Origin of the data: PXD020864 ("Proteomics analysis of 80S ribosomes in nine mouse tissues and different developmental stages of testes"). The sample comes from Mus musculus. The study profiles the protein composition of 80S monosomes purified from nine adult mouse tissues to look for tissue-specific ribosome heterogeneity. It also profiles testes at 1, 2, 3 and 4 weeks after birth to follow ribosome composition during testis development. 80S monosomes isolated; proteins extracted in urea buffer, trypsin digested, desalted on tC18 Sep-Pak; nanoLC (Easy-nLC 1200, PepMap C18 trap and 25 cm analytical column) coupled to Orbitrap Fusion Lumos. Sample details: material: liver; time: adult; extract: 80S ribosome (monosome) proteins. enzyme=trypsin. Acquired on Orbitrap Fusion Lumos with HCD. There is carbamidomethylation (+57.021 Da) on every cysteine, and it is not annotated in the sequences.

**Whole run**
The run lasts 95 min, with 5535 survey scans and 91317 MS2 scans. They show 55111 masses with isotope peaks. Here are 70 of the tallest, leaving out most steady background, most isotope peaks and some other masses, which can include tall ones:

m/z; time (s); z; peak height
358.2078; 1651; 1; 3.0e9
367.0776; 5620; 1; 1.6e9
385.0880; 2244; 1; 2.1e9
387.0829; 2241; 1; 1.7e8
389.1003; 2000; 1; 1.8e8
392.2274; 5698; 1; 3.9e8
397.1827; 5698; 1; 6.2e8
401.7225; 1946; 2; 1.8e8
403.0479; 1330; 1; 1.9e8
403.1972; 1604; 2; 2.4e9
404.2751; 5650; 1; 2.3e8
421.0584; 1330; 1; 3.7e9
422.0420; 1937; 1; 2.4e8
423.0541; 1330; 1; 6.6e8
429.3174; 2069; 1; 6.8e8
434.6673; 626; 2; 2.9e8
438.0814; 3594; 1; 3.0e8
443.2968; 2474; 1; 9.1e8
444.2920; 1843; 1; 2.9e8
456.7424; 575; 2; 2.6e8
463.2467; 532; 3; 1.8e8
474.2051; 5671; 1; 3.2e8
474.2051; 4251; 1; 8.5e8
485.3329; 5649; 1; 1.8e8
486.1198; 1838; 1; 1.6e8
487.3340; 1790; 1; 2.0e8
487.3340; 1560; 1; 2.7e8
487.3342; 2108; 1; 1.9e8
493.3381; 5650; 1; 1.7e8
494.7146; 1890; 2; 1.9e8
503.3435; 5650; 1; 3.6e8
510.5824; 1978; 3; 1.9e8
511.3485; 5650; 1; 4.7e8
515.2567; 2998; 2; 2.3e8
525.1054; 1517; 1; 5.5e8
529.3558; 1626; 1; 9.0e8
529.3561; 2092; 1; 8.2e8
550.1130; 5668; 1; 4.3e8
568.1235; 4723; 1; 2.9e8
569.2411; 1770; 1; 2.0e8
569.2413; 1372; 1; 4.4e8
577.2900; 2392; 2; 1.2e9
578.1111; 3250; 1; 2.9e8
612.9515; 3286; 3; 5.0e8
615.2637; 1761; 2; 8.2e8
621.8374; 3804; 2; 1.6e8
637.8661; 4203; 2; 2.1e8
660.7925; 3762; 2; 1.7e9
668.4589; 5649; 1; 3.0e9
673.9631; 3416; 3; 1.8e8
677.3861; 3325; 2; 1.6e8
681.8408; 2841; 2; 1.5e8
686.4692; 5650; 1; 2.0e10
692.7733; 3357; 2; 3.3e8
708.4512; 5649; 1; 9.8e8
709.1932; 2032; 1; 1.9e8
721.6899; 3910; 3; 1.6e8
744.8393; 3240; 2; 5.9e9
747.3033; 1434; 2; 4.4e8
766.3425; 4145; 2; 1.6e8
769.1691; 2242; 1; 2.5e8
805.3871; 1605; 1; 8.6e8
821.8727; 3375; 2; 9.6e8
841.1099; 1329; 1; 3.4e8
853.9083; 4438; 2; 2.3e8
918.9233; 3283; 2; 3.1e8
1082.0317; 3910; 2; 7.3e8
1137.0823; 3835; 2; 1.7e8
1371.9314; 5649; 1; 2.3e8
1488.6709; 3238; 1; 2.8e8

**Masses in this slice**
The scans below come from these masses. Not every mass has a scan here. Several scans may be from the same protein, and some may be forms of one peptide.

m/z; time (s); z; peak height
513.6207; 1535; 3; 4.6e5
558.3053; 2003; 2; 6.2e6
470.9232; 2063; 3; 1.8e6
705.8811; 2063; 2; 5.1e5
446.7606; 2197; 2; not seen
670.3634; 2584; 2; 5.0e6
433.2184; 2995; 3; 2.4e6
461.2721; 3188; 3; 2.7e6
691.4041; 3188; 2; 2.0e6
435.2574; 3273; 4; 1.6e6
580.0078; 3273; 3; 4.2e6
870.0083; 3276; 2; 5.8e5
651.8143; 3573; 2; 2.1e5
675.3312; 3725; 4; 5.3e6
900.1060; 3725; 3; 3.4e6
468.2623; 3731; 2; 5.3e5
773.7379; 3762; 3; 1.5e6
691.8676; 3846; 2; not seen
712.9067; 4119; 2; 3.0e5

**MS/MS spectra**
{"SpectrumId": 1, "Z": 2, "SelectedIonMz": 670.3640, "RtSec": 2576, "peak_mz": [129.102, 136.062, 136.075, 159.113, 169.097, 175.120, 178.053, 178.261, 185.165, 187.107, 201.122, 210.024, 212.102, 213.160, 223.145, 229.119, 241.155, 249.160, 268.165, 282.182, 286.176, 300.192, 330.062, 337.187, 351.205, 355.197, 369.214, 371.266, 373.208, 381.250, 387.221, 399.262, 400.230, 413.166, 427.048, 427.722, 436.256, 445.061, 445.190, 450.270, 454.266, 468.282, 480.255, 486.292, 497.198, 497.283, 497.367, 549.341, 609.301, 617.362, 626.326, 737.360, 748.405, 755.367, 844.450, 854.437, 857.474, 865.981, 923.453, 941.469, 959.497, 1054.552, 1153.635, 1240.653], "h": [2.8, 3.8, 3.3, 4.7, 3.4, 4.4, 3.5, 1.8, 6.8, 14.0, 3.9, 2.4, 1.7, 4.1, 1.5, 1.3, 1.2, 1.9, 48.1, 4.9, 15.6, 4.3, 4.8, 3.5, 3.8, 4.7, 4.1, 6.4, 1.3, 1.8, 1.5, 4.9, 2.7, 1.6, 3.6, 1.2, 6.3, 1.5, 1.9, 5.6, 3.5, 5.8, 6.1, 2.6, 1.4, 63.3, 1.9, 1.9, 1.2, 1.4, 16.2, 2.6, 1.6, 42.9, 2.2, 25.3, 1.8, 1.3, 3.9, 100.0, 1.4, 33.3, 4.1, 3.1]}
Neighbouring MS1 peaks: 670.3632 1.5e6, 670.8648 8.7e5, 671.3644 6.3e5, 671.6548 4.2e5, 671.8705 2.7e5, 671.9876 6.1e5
Assigned peaks: 175.120 [y1+ +R], 400.230 [y3+ +PQ], 497.283 [y4+ +P], 626.326 [y5+ +E], 755.367 [y6+ +E], 854.437 [y7+ +V], 427.722 [y7++], 941.469 [y8+ +S], 1054.552 [y9+ +I], 1240.653 [y11+ +SV], 187.107 [b2+ +VS], 286.176 [b3+ +V], 399.262 [b4+ +I], 486.292 [b5+ +S], 480.255 [y4-NH3+], 609.301 [y5-NH3+], 737.360 [y6-H2O+], 923.453 [y8-H2O+], 169.097 [b2-H2O+], 268.165 [b3-H2O+], 381.250 [b4-H2O+], 468.282 [b5-H2O+], 159.113 [a2+], 371.266 [a4+], 185.165 [int(VI-CO)], 201.122 [int(IS)], 213.160 [int(VI)], 229.119 [int(VE)], 282.182 [int(SVI-H2O)], 300.192 [int(SVI)], 387.221 [int(SVIS)], 445.190 [int(SVEE)]
ID: VSVISVEEPPQR
Chance of being right: 0.99
Source protein: Electron transfer flavoprotein subunit beta (Etfb, Q9DCW4)

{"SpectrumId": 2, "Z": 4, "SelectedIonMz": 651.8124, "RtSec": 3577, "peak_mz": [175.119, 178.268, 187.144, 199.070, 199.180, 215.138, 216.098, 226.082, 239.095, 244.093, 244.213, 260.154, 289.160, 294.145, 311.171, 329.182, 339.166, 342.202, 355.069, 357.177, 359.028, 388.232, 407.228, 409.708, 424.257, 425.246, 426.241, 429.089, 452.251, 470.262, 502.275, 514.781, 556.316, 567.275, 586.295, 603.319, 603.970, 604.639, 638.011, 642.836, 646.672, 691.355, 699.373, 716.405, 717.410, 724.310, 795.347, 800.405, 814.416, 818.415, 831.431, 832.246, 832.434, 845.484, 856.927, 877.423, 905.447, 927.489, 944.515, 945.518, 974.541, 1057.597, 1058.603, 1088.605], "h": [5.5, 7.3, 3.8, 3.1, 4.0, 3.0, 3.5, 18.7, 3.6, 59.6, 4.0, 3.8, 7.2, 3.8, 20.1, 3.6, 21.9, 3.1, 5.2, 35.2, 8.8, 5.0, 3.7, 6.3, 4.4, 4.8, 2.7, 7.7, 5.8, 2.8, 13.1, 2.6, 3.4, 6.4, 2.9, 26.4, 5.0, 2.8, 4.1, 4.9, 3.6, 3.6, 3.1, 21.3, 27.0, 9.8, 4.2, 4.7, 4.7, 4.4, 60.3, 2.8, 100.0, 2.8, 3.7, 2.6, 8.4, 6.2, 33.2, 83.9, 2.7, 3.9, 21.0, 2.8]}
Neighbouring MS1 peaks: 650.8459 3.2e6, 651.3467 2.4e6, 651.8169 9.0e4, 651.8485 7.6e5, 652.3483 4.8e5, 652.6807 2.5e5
Assigned peaks: no assignments
ID: no peptide assigned
Several fragments fit a peptide of similar m/z: ENIIDLTNVNR, 2+, precursor 650.84. Ions: 175.119 [y1+], 244.093 [b2+], 289.160 [y2+], 357.177 [b3+], 388.232 [y3+], 470.262 [b4+], 502.275 [y4+], 603.319 [y5+], 716.405 [y6+], 831.431 [y7+], 944.515 [y8+], 1057.597 [y9+]

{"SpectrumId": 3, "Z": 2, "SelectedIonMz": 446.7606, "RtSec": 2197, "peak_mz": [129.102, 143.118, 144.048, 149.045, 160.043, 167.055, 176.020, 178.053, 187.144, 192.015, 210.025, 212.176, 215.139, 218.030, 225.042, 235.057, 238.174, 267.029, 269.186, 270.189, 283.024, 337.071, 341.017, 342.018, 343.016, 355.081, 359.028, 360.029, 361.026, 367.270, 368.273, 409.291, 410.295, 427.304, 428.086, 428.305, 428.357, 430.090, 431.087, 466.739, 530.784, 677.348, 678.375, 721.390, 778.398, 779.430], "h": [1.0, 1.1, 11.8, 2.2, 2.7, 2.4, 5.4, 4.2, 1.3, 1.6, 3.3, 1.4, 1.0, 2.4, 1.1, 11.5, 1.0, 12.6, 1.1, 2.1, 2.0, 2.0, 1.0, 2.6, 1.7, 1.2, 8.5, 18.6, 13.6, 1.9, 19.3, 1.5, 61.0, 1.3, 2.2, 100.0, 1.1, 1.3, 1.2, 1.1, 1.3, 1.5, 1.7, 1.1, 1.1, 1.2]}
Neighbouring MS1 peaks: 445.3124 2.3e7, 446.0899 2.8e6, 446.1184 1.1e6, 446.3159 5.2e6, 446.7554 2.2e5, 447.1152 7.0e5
Assigned peaks: 678.375 [y6+], 779.430 [y7+ +T], 215.139 [b2+ +LT], 129.102 [y1-H2O+], 187.144 [a2+]
ID: LTITYGPK
Chance of being right: 0.90
Source protein: Fatty acid-binding protein, liver (Fabp1, P12710)

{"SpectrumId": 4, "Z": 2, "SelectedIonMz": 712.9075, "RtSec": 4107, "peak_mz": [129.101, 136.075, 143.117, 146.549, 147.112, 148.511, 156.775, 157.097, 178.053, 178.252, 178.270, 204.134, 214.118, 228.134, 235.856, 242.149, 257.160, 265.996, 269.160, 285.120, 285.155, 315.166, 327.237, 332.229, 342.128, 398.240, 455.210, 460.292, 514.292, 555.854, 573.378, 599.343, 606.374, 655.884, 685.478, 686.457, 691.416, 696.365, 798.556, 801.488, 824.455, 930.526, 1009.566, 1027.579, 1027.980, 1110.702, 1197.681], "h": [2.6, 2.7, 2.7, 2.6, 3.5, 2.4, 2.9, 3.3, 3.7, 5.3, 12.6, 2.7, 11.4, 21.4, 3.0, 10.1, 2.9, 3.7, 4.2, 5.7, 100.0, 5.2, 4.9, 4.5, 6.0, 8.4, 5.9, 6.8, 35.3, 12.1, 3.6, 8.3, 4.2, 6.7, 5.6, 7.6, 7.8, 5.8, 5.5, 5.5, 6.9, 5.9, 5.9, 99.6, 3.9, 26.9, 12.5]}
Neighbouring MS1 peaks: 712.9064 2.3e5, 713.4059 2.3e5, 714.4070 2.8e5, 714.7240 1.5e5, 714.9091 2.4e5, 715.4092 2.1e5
Assigned peaks: 147.112 [y1+ +K], 204.134 [y2+ +G], 332.229 [y3+ +K], 460.292 [y4+ +Q], 573.378 [y5+ +I], 686.457 [y6+ +L], 801.488 [y7+ +D], 930.526 [y8+ +E], 1027.579 [y9+ +P], 514.292 [y9++], 1197.681 [y11+ +GL], 599.343 [y11++], 655.884 [y12++ +I], 228.134 [b2+ +(carb)-AI], 285.155 [b3+ +G], 398.240 [b4+ +L], 129.101 [y1-H2O+], 1009.566 [y9-H2O+], 257.160 [a3+], 242.149 [int(IQ)], 342.128 [int(PED)], 455.210 [int(LPED)]
ID: (carb)-AIGLPEDLIQKGK
Chance of being right: 0.85
Source protein: Fatty acid-binding protein, liver (Fabp1, P12710)

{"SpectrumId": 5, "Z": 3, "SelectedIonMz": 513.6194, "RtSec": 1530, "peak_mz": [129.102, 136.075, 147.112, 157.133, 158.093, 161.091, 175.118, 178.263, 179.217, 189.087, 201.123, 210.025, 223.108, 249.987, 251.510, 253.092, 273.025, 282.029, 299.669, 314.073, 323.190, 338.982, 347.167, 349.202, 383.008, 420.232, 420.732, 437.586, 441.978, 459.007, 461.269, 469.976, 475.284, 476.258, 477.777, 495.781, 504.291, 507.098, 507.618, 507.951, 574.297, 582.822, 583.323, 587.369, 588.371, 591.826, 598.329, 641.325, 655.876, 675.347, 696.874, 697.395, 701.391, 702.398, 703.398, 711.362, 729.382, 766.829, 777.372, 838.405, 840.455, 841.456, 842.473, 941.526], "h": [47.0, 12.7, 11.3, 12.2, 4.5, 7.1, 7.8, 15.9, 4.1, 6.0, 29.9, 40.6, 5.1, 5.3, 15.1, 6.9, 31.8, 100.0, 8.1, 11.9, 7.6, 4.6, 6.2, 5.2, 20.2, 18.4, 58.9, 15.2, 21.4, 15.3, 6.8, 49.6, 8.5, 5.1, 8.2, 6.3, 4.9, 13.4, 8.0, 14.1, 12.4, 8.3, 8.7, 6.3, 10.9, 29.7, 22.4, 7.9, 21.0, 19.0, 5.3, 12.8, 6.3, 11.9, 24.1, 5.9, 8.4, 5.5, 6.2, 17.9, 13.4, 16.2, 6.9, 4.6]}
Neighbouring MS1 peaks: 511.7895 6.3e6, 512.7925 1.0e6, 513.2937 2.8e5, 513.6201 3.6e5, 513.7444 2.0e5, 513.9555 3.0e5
Assigned peaks: 147.112 [y1+ +K], 461.269 [y4+ +EGK], 598.329 [y5+ +H], 299.669 [y5++], 697.395 [y6+ +V], 349.202 [y6++], 591.826 [y11++], 655.876 [y12++ +K], 437.586 [y12+++], 729.382 [b7+], 941.526 [b9+ +IV], 696.874 [b13++], 129.102 [y1-H2O+], 582.822 [y11-H2O++], 711.362 [b7-H2O+], 201.123 [a2+], 507.618 [prec-H2O+++], 507.951 [prec-NH3+++], 583.323 [y11-H2O++ isotope]
ID: DIKGVSEIVHEGKK
Chance of being right: 0.99
Source protein: Fatty acid-binding protein, liver (Fabp1, P12710)

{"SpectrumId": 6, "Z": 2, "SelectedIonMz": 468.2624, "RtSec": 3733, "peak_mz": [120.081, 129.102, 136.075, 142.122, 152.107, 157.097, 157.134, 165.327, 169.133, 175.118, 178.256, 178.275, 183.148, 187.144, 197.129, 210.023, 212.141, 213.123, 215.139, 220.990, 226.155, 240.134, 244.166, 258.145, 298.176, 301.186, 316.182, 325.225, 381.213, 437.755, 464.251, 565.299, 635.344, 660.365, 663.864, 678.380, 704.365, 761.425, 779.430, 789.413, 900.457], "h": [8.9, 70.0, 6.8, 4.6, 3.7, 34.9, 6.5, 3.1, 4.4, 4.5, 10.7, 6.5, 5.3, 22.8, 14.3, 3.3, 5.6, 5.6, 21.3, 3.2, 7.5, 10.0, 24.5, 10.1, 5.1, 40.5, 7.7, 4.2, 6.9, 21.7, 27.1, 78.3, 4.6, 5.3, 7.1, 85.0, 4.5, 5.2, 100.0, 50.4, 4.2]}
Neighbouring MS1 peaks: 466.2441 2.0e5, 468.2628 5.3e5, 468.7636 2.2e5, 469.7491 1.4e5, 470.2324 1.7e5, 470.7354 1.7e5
Compared with scan 3, this peptide measures about 43.00 Da heavier. Shared peaks include scan 3's y6+ and y7+. Shifted by that mass: that scan's b2+ to 258.145.
Assigned peaks: 244.166 [y2+ +PK], 301.186 [y3+ +G], 464.251 [y4+ +Y], 565.299 [y5+ +T], 678.380 [y6+ +I], 779.430 [y7+ +T], 157.097 [b1+ +(carb)-L], 258.145 [b2+ +T], 635.344 [b5+ +ITY], 789.413 [b7+ +GP], 226.155 [y2-H2O+], 660.365 [y6-H2O+], 761.425 [y7-H2O+], 381.213 [y7-H2O++], 240.134 [b2-H2O+], 129.102 [a1+], 187.144 [int(TI-CO)], 197.129 [int(TI-H2O)], 215.139 [int(TI)], 136.075 [Y immonium]
ID: (carb)-LTITYGPK
Chance of being right: 0.85
Source protein: Fatty acid-binding protein, liver (Fabp1, P12710)

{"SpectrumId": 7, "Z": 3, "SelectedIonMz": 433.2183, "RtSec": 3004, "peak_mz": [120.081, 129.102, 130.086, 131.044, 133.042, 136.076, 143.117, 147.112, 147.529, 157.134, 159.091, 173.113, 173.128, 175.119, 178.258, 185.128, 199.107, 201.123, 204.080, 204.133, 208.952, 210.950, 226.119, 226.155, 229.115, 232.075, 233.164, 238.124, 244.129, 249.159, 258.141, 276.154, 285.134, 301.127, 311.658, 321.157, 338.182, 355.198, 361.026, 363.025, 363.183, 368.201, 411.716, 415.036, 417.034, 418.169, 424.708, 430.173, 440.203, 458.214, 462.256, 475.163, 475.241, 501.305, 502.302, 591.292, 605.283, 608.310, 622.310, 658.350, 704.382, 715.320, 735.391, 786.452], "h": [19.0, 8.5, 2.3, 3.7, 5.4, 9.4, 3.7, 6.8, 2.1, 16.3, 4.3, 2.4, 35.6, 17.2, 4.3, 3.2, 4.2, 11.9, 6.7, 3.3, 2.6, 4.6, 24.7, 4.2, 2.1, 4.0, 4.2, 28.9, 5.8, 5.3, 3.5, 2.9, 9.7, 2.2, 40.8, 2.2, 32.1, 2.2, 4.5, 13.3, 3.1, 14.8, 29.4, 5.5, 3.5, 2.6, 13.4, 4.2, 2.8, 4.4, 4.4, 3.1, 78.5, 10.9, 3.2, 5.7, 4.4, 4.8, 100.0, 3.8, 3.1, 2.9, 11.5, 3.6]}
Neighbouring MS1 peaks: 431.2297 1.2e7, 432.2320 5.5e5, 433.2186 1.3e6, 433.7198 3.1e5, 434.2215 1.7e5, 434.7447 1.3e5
Assigned peaks: 175.119 [y1+ +R], 622.310 [y6+], 311.658 [y6++], 735.391 [y7+ +L], 368.201 [y7++], 411.716 [y8++ +S], 605.283 [y6-NH3+]
ID: LM(ox)SQSLSSVSSR
Chance of being right: 0.65
Source protein: RB1-inducible coiled-coil protein 1 (Rb1cc1, Q9ESK9), if the peptide is right

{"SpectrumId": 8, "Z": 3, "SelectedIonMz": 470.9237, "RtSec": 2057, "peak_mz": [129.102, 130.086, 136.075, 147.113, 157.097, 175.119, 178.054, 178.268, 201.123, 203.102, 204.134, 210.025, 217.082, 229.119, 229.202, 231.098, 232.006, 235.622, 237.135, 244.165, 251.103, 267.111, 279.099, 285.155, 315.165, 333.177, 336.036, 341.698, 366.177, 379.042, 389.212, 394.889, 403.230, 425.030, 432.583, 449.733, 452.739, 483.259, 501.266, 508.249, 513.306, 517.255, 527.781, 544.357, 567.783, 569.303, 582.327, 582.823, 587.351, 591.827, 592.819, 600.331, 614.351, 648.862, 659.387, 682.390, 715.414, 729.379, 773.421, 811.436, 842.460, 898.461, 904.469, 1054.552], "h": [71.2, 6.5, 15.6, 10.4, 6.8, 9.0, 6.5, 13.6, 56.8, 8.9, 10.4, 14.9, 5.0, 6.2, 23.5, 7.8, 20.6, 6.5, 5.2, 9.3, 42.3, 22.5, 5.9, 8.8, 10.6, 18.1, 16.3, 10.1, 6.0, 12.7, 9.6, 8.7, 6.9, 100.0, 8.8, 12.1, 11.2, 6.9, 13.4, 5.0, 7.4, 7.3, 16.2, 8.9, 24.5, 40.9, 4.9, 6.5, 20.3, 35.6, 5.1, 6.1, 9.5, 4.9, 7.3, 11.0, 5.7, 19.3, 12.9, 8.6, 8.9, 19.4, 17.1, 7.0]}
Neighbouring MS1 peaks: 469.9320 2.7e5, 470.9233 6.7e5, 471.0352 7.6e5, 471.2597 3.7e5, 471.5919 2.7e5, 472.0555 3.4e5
Against scan 5, this peptide measures about 128.09 Da lighter. The peaks in common include that scan's b7+ and y1+. Shifted by that mass, divided by the ion's charge: scan 5's y4+ to 333.177 (y3+ here), y5++ to 235.622 (y4++ here), y6+ to 569.303 (y5+ here), y6++ to 285.155 (y5++ here), y11++ to 527.781 (y10++ here).
Assigned peaks: 147.113 [y1+ +K], 204.134 [y2+ +G], 333.177 [y3+ +E], 235.622 [y4++ +H], 569.303 [y5+ +V], 285.155 [y5++], 682.390 [y6+ +I], 341.698 [y6++], 811.436 [y7+ +E], 898.461 [y8+ +S], 449.733 [y8++], 1054.552 [y10+ +GV], 527.781 [y10++], 591.827 [y11++ +K], 394.889 [y11+++], 432.583 [y12+++ +I], 229.119 [b2+ +DI], 513.306 [b5+ +KGV], 600.331 [b6+ +S], 729.379 [b7+ +E], 842.460 [b8+ +I], 129.102 [y1-H2O+], 130.086 [y1-NH3+], 315.165 [y3-H2O+], 582.823 [y11-H2O++], 582.327 [b6-H2O+], 201.123 [a2+], 366.177 [int(VHE)]
ID: DIKGVSEIVHEGK
Chance of being right: 0.99
Source protein: Fatty acid-binding protein, liver (Fabp1, P12710)

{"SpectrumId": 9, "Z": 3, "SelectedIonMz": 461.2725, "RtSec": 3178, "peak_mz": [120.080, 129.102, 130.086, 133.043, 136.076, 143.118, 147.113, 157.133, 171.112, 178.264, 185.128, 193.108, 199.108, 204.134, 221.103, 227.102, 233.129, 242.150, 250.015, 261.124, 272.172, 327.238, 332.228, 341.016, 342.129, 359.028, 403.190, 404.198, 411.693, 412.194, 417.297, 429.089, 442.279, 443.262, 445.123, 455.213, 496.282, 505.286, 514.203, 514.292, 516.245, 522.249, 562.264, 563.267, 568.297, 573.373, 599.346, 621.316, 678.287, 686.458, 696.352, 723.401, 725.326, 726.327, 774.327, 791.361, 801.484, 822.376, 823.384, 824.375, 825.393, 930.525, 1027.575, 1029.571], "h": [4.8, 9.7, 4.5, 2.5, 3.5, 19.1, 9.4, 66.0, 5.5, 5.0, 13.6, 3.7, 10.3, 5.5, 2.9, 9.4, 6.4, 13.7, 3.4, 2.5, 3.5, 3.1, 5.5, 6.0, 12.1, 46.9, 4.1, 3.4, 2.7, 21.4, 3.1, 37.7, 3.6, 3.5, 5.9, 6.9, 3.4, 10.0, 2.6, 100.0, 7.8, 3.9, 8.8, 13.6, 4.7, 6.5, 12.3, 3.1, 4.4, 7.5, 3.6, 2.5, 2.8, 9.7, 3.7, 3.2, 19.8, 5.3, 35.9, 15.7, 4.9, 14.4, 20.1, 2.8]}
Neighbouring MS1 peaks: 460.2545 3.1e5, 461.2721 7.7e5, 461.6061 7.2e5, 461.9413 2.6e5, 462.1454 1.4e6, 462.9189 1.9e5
Against scan 4, this peptide measures about 43.00 Da lighter. Shared peaks include scan 4's y3+, y5+, y6+, y7+, y8+, y9+, y9++ and y11++. Moved by the same mass: that scan's b2+ to 185.128, b3+ to 242.150.
Assigned peaks: 147.113 [y1+ +K], 204.134 [y2+ +G], 332.228 [y3+ +K], 573.373 [y5+ +IQ], 686.458 [y6+ +L], 801.484 [y7+ +D], 930.525 [y8+ +E], 1027.575 [y9+ +P], 514.292 [y9++], 599.346 [y11++ +GL], 185.128 [b2+ +AI], 242.150 [b3+ +G], 696.352 [b7+], 129.102 [y1-H2O+], 130.086 [y1-NH3+], 442.279 [y4-H2O+], 443.262 [y4-NH3+], 505.286 [y9-H2O++], 157.133 [a2+], 143.118 [int(IG-CO)], 171.112 [int(IG)], 199.108 [int(PE-CO)], 227.102 [int(PE)], 342.129 [int(PED)], 455.213 [int(LPED)], 568.297 [int(PEDLI)]
ID: AIGLPEDLIQKGK
Chance of being right: 0.99
Source protein: Fatty acid-binding protein, liver (Fabp1, P12710)

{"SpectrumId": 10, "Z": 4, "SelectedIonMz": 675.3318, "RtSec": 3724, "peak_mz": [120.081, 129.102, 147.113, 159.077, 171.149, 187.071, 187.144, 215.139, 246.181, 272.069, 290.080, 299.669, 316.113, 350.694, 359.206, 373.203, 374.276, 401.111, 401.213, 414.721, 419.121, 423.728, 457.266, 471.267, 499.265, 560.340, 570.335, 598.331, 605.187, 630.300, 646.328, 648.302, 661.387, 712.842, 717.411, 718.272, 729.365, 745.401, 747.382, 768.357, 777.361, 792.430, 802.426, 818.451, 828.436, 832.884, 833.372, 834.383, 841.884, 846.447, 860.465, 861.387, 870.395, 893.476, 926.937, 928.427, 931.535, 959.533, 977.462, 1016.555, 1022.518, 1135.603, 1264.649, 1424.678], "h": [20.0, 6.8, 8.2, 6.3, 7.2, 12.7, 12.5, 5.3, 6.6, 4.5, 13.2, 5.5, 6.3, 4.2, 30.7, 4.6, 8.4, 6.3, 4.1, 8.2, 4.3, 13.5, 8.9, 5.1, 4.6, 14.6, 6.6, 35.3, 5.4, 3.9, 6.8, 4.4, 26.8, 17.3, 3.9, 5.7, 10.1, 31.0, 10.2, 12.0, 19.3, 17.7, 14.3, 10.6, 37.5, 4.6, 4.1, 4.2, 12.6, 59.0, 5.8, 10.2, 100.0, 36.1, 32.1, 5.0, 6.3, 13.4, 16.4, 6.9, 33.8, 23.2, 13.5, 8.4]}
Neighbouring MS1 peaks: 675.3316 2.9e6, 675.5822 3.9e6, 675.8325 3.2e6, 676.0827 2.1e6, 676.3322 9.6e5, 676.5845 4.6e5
Assigned peaks: 147.113 [y1+ +K], 246.181 [y2+ +V], 374.276 [y3+ +K], 560.340 [y5+ +GE], 661.387 [y6+ +T], 792.430 [y7+ +M], 893.476 [y8+ +T], 1022.518 [y9+ +E], 1135.603 [y10+ +L], 1264.649 [y11+ +E], 1424.678 [y12+ +C], 712.842 [y12++], 777.361 [y13++ +E], 841.884 [y14++ +E], 870.395 [y15++ +G], 926.937 [y16++ +L], 977.462 [y17++ +T], 598.331 [b5+], 299.669 [b5++], 745.401 [b6+ +F], 373.203 [b6++], 846.447 [b7+ +T], 423.728 [b7++], 959.533 [b8+ +L], 1016.555 [b9+ +G], 129.102 [y1-H2O+], 768.357 [y13-H2O++], 832.884 [y14-H2O++], 833.372 [y14-NH3++], 861.387 [y15-H2O++], 828.436 [b7-H2O+], 414.721 [b7-H2O++], 471.267 [b8-H2O++], 171.149 [a2+], 570.335 [a5+], 818.451 [a7+], 931.535 [a8+], 159.077 [int(TG)], 187.071 [int(GE)], 187.144 [int(TL-CO)], 215.139 [int(TL)], 272.069 [int(EC-H2O)], 290.080 [int(EC)], 316.113 [int(GEE)], 401.111 [int(EEC-H2O)], 419.121 [int(EEC)], 499.265 [int(VRNE)], 120.081 [F immonium]
ID: VVRNEFTLGEECELETMTGEKVK
Chance of being right: 0.99
Source protein: Fatty acid-binding protein, liver (Fabp1, P12710)

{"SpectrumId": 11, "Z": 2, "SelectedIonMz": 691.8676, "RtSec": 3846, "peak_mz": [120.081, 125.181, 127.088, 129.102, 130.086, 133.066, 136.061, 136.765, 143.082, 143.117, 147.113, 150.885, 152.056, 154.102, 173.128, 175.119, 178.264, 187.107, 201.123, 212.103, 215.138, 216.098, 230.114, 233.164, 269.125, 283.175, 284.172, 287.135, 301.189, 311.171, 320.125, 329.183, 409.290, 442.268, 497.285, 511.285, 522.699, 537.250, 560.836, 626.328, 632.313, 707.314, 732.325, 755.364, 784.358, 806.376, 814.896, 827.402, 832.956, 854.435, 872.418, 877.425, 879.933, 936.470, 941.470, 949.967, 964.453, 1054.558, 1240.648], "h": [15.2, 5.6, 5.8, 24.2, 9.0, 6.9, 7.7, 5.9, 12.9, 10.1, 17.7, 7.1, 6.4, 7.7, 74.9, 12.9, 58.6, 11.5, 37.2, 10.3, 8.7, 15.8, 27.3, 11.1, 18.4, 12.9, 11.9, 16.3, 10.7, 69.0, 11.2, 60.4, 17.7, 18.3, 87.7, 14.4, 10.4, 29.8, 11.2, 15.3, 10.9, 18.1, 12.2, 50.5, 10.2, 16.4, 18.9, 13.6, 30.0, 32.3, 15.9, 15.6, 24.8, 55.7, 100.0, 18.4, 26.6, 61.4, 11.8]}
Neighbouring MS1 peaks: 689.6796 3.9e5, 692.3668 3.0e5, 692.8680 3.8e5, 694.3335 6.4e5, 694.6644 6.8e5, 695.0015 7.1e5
Relative to scan 1, this peptide measures about 43.01 Da heavier. Shared peaks include scan 1's y1+, y4+, y5+, y6+, y7+, y8+, y9+ and y11+. Moved by the same mass: scan 1's b2+ to 230.114, b3+ to 329.183, b4+ to 442.268.
Assigned peaks: 175.119 [y1+ +R], 497.285 [y4+ +PPQ], 626.328 [y5+ +E], 755.364 [y6+ +E], 854.435 [y7+ +V], 941.470 [y8+ +S], 1054.558 [y9+ +I], 1240.648 [y11+ +SV], 143.082 [b1+ +(carb)-V], 230.114 [b2+ +S], 329.183 [b3+ +V], 442.268 [b4+ +I], 212.103 [b2-H2O+], 311.171 [b3-H2O+], 511.285 [b5-H2O+], 301.189 [a3+], 173.128 [int(IS-CO)], 187.107 [int(SV)], 201.123 [int(IS)]
ID: (carb)-VSVISVEEPPQR
Chance of being right: 0.90
Source protein: Electron transfer flavoprotein subunit beta (Etfb, Q9DCW4)

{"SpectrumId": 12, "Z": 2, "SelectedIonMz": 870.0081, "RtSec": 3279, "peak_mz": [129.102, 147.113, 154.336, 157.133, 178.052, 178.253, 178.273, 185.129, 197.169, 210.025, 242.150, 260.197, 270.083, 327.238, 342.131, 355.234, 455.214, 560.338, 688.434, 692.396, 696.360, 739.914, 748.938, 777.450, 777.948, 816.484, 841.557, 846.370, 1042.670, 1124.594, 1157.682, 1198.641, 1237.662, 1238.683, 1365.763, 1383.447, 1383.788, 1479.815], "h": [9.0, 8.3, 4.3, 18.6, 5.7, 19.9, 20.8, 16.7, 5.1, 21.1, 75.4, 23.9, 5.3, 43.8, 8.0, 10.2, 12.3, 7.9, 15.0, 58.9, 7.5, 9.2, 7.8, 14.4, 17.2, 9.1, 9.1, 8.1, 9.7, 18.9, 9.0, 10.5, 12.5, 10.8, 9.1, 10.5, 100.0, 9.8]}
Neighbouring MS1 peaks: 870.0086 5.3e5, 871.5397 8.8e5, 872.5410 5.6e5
Assigned peaks: 147.113 [y1+ +K], 260.197 [y2+ +I], 560.338 [y5+ +GKD], 688.434 [y6+ +K], 1042.670 [y9+ +LIQ], 1157.682 [y10+ +D], 1383.788 [y12+ +PE], 692.396 [y12++], 748.938 [y13++ +L], 777.450 [y14++ +G], 185.129 [b2+ +AI], 242.150 [b3+ +G], 355.234 [b4+ +L], 696.360 [b7+ +PED], 739.914 [b14++], 129.102 [y1-H2O+], 1365.763 [y12-H2O+], 157.133 [a2+], 327.238 [a4+], 342.131 [int(PED)], 455.214 [int(LPED)], 777.948 [y14++ isotope]
ID: AIGLPEDLIQKGKDIK picked at isotope +1
Chance of being right: 0.99
Source protein: Fatty acid-binding protein, liver (Fabp1, P12710)

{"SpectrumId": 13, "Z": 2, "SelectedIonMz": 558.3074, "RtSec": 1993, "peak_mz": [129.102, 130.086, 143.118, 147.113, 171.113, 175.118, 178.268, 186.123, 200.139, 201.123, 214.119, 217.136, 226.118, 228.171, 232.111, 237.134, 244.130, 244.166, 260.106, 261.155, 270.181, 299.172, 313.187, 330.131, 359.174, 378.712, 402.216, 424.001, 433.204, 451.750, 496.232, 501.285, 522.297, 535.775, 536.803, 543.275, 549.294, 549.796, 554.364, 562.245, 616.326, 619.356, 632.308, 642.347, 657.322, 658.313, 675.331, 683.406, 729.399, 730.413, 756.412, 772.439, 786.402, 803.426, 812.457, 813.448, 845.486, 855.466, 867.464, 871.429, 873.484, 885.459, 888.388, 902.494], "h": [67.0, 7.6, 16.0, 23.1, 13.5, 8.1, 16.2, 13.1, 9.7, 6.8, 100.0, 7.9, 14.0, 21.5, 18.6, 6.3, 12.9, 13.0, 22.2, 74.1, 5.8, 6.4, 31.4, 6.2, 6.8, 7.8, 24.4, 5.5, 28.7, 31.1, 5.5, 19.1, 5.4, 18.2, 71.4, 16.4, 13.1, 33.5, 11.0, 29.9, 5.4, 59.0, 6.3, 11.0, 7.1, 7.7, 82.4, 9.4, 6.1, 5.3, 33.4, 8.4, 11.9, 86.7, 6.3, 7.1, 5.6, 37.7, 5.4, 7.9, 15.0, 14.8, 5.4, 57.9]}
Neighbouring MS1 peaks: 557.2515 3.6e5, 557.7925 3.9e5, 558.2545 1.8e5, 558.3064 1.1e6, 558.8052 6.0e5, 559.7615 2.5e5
Assigned peaks: 147.113 [y1+ +K], 261.155 [y2+ +N], 433.204 [y4+ +GD], 562.245 [y5+ +E], 675.331 [y6+ +L], 803.426 [y7+ +K], 402.216 [y7++], 902.494 [y8+ +V], 451.750 [y8++], 501.285 [y9++ +V], 214.119 [b2+ +(carb)-AV], 313.187 [b3+ +V], 554.364 [b5+ +KL], 683.406 [b6+ +E], 129.102 [y1-H2O+], 130.086 [y1-NH3+], 244.130 [y2-NH3+], 657.322 [y6-H2O+], 786.402 [y7-NH3+], 885.459 [y8-NH3+], 186.123 [a2+], 549.796 [prec-NH3++], 228.171 [int(VK)]
ID: (carb)-AVVKLEGDNK
Chance of being right: 0.90
Source protein: Fatty acid-binding protein, liver (Fabp1, P12710)

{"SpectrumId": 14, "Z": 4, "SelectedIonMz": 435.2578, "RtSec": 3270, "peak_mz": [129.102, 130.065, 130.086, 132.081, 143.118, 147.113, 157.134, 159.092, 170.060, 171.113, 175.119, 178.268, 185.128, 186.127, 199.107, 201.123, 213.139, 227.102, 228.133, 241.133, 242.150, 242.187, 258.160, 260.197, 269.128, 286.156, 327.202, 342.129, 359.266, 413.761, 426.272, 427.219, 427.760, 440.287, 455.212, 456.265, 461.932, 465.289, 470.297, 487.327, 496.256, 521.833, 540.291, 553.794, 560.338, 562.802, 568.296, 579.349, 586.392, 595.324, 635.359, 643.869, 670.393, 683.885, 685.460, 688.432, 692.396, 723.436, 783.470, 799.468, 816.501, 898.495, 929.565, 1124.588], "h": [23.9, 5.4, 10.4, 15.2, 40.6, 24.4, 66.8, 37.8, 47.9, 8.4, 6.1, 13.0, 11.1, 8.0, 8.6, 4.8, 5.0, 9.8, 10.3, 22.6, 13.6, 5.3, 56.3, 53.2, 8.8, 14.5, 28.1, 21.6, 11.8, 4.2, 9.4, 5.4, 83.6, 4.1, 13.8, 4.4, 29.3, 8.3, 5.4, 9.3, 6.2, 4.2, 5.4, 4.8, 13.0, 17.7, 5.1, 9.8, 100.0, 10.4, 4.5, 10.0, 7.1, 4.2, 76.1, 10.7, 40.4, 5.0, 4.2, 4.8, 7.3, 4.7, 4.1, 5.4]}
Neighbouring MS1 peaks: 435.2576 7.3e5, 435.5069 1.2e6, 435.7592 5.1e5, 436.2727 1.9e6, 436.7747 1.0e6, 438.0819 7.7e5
Compared with scan 9, the neutral mass is about 356.21 Da heavier. Shared peaks include that scan's b2+, b3+ and y1+. Moved by the same mass, divided by the ion's charge: that scan's y2+ to 560.338 (y5+ here), y3+ to 688.432 (y6+ here), y5+ to 929.565 (y8+ here), y9++ to 692.396 (y12++ here).
Assigned peaks: 147.113 [y1+ +K], 260.197 [y2+ +I], 560.338 [y5+ +GKD], 688.432 [y6+ +K], 816.501 [y7+ +Q], 929.565 [y8+ +I], 465.289 [y8++], 521.833 [y9++ +L], 579.349 [y10++ +D], 643.869 [y11++ +E], 692.396 [y12++ +P], 461.932 [y12+++], 185.128 [b2+ +AI], 242.150 [b3+ +G], 129.102 [y1-H2O+], 130.086 [y1-NH3+], 242.187 [y2-H2O+], 799.468 [y7-NH3+], 635.359 [y11-NH3++], 683.885 [y12-NH3++], 157.134 [a2+], 342.129 [int(PED)], 455.212 [int(LPED)], 568.296 [int(PEDLI)]
ID: AIGLPEDLIQKGKDIK
Chance of being right: 0.99
Source protein: Fatty acid-binding protein, liver (Fabp1, P12710)

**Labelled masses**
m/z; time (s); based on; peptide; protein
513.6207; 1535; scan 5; DIKGVSEIVHEGKK; Fabp1
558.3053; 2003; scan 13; (carb)-AVVKLEGDNK; Fabp1
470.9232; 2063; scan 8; DIKGVSEIVHEGK; Fabp1
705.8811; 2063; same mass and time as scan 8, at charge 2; DIKGVSEIVHEGK; Fabp1
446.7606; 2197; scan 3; LTITYGPK; Fabp1
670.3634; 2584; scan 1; VSVISVEEPPQR; Etfb
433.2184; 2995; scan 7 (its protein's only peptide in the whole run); LM(ox)SQSLSSVSSR (uncertain); Rb1cc1, if the peptide is right (rests on one peptide)
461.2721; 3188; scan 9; AIGLPEDLIQKGK; Fabp1
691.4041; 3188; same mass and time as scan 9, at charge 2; AIGLPEDLIQKGK; Fabp1
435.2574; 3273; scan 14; AIGLPEDLIQKGKDIK; Fabp1
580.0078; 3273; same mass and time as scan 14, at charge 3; AIGLPEDLIQKGKDIK; Fabp1
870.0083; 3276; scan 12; AIGLPEDLIQKGKDIK picked at isotope +1; Fabp1
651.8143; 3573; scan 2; not assigned; -
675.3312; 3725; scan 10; VVRNEFTLGEECELETMTGEKVK; Fabp1
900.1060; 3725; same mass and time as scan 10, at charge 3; VVRNEFTLGEECELETMTGEKVK; Fabp1
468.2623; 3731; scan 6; (carb)-LTITYGPK; Fabp1
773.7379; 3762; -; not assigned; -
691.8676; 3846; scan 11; (carb)-VSVISVEEPPQR; Etfb
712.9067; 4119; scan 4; (carb)-AIGLPEDLIQKGK; Fabp1

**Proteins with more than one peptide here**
- Scans 3, 4, 5, 6, 8, 9, 10, 12, 13 and 14: 7 peptides of Fatty acid-binding protein, liver (Fabp1, P12710). These scans cover residues 21-47 and 50-90 of its 127 residues.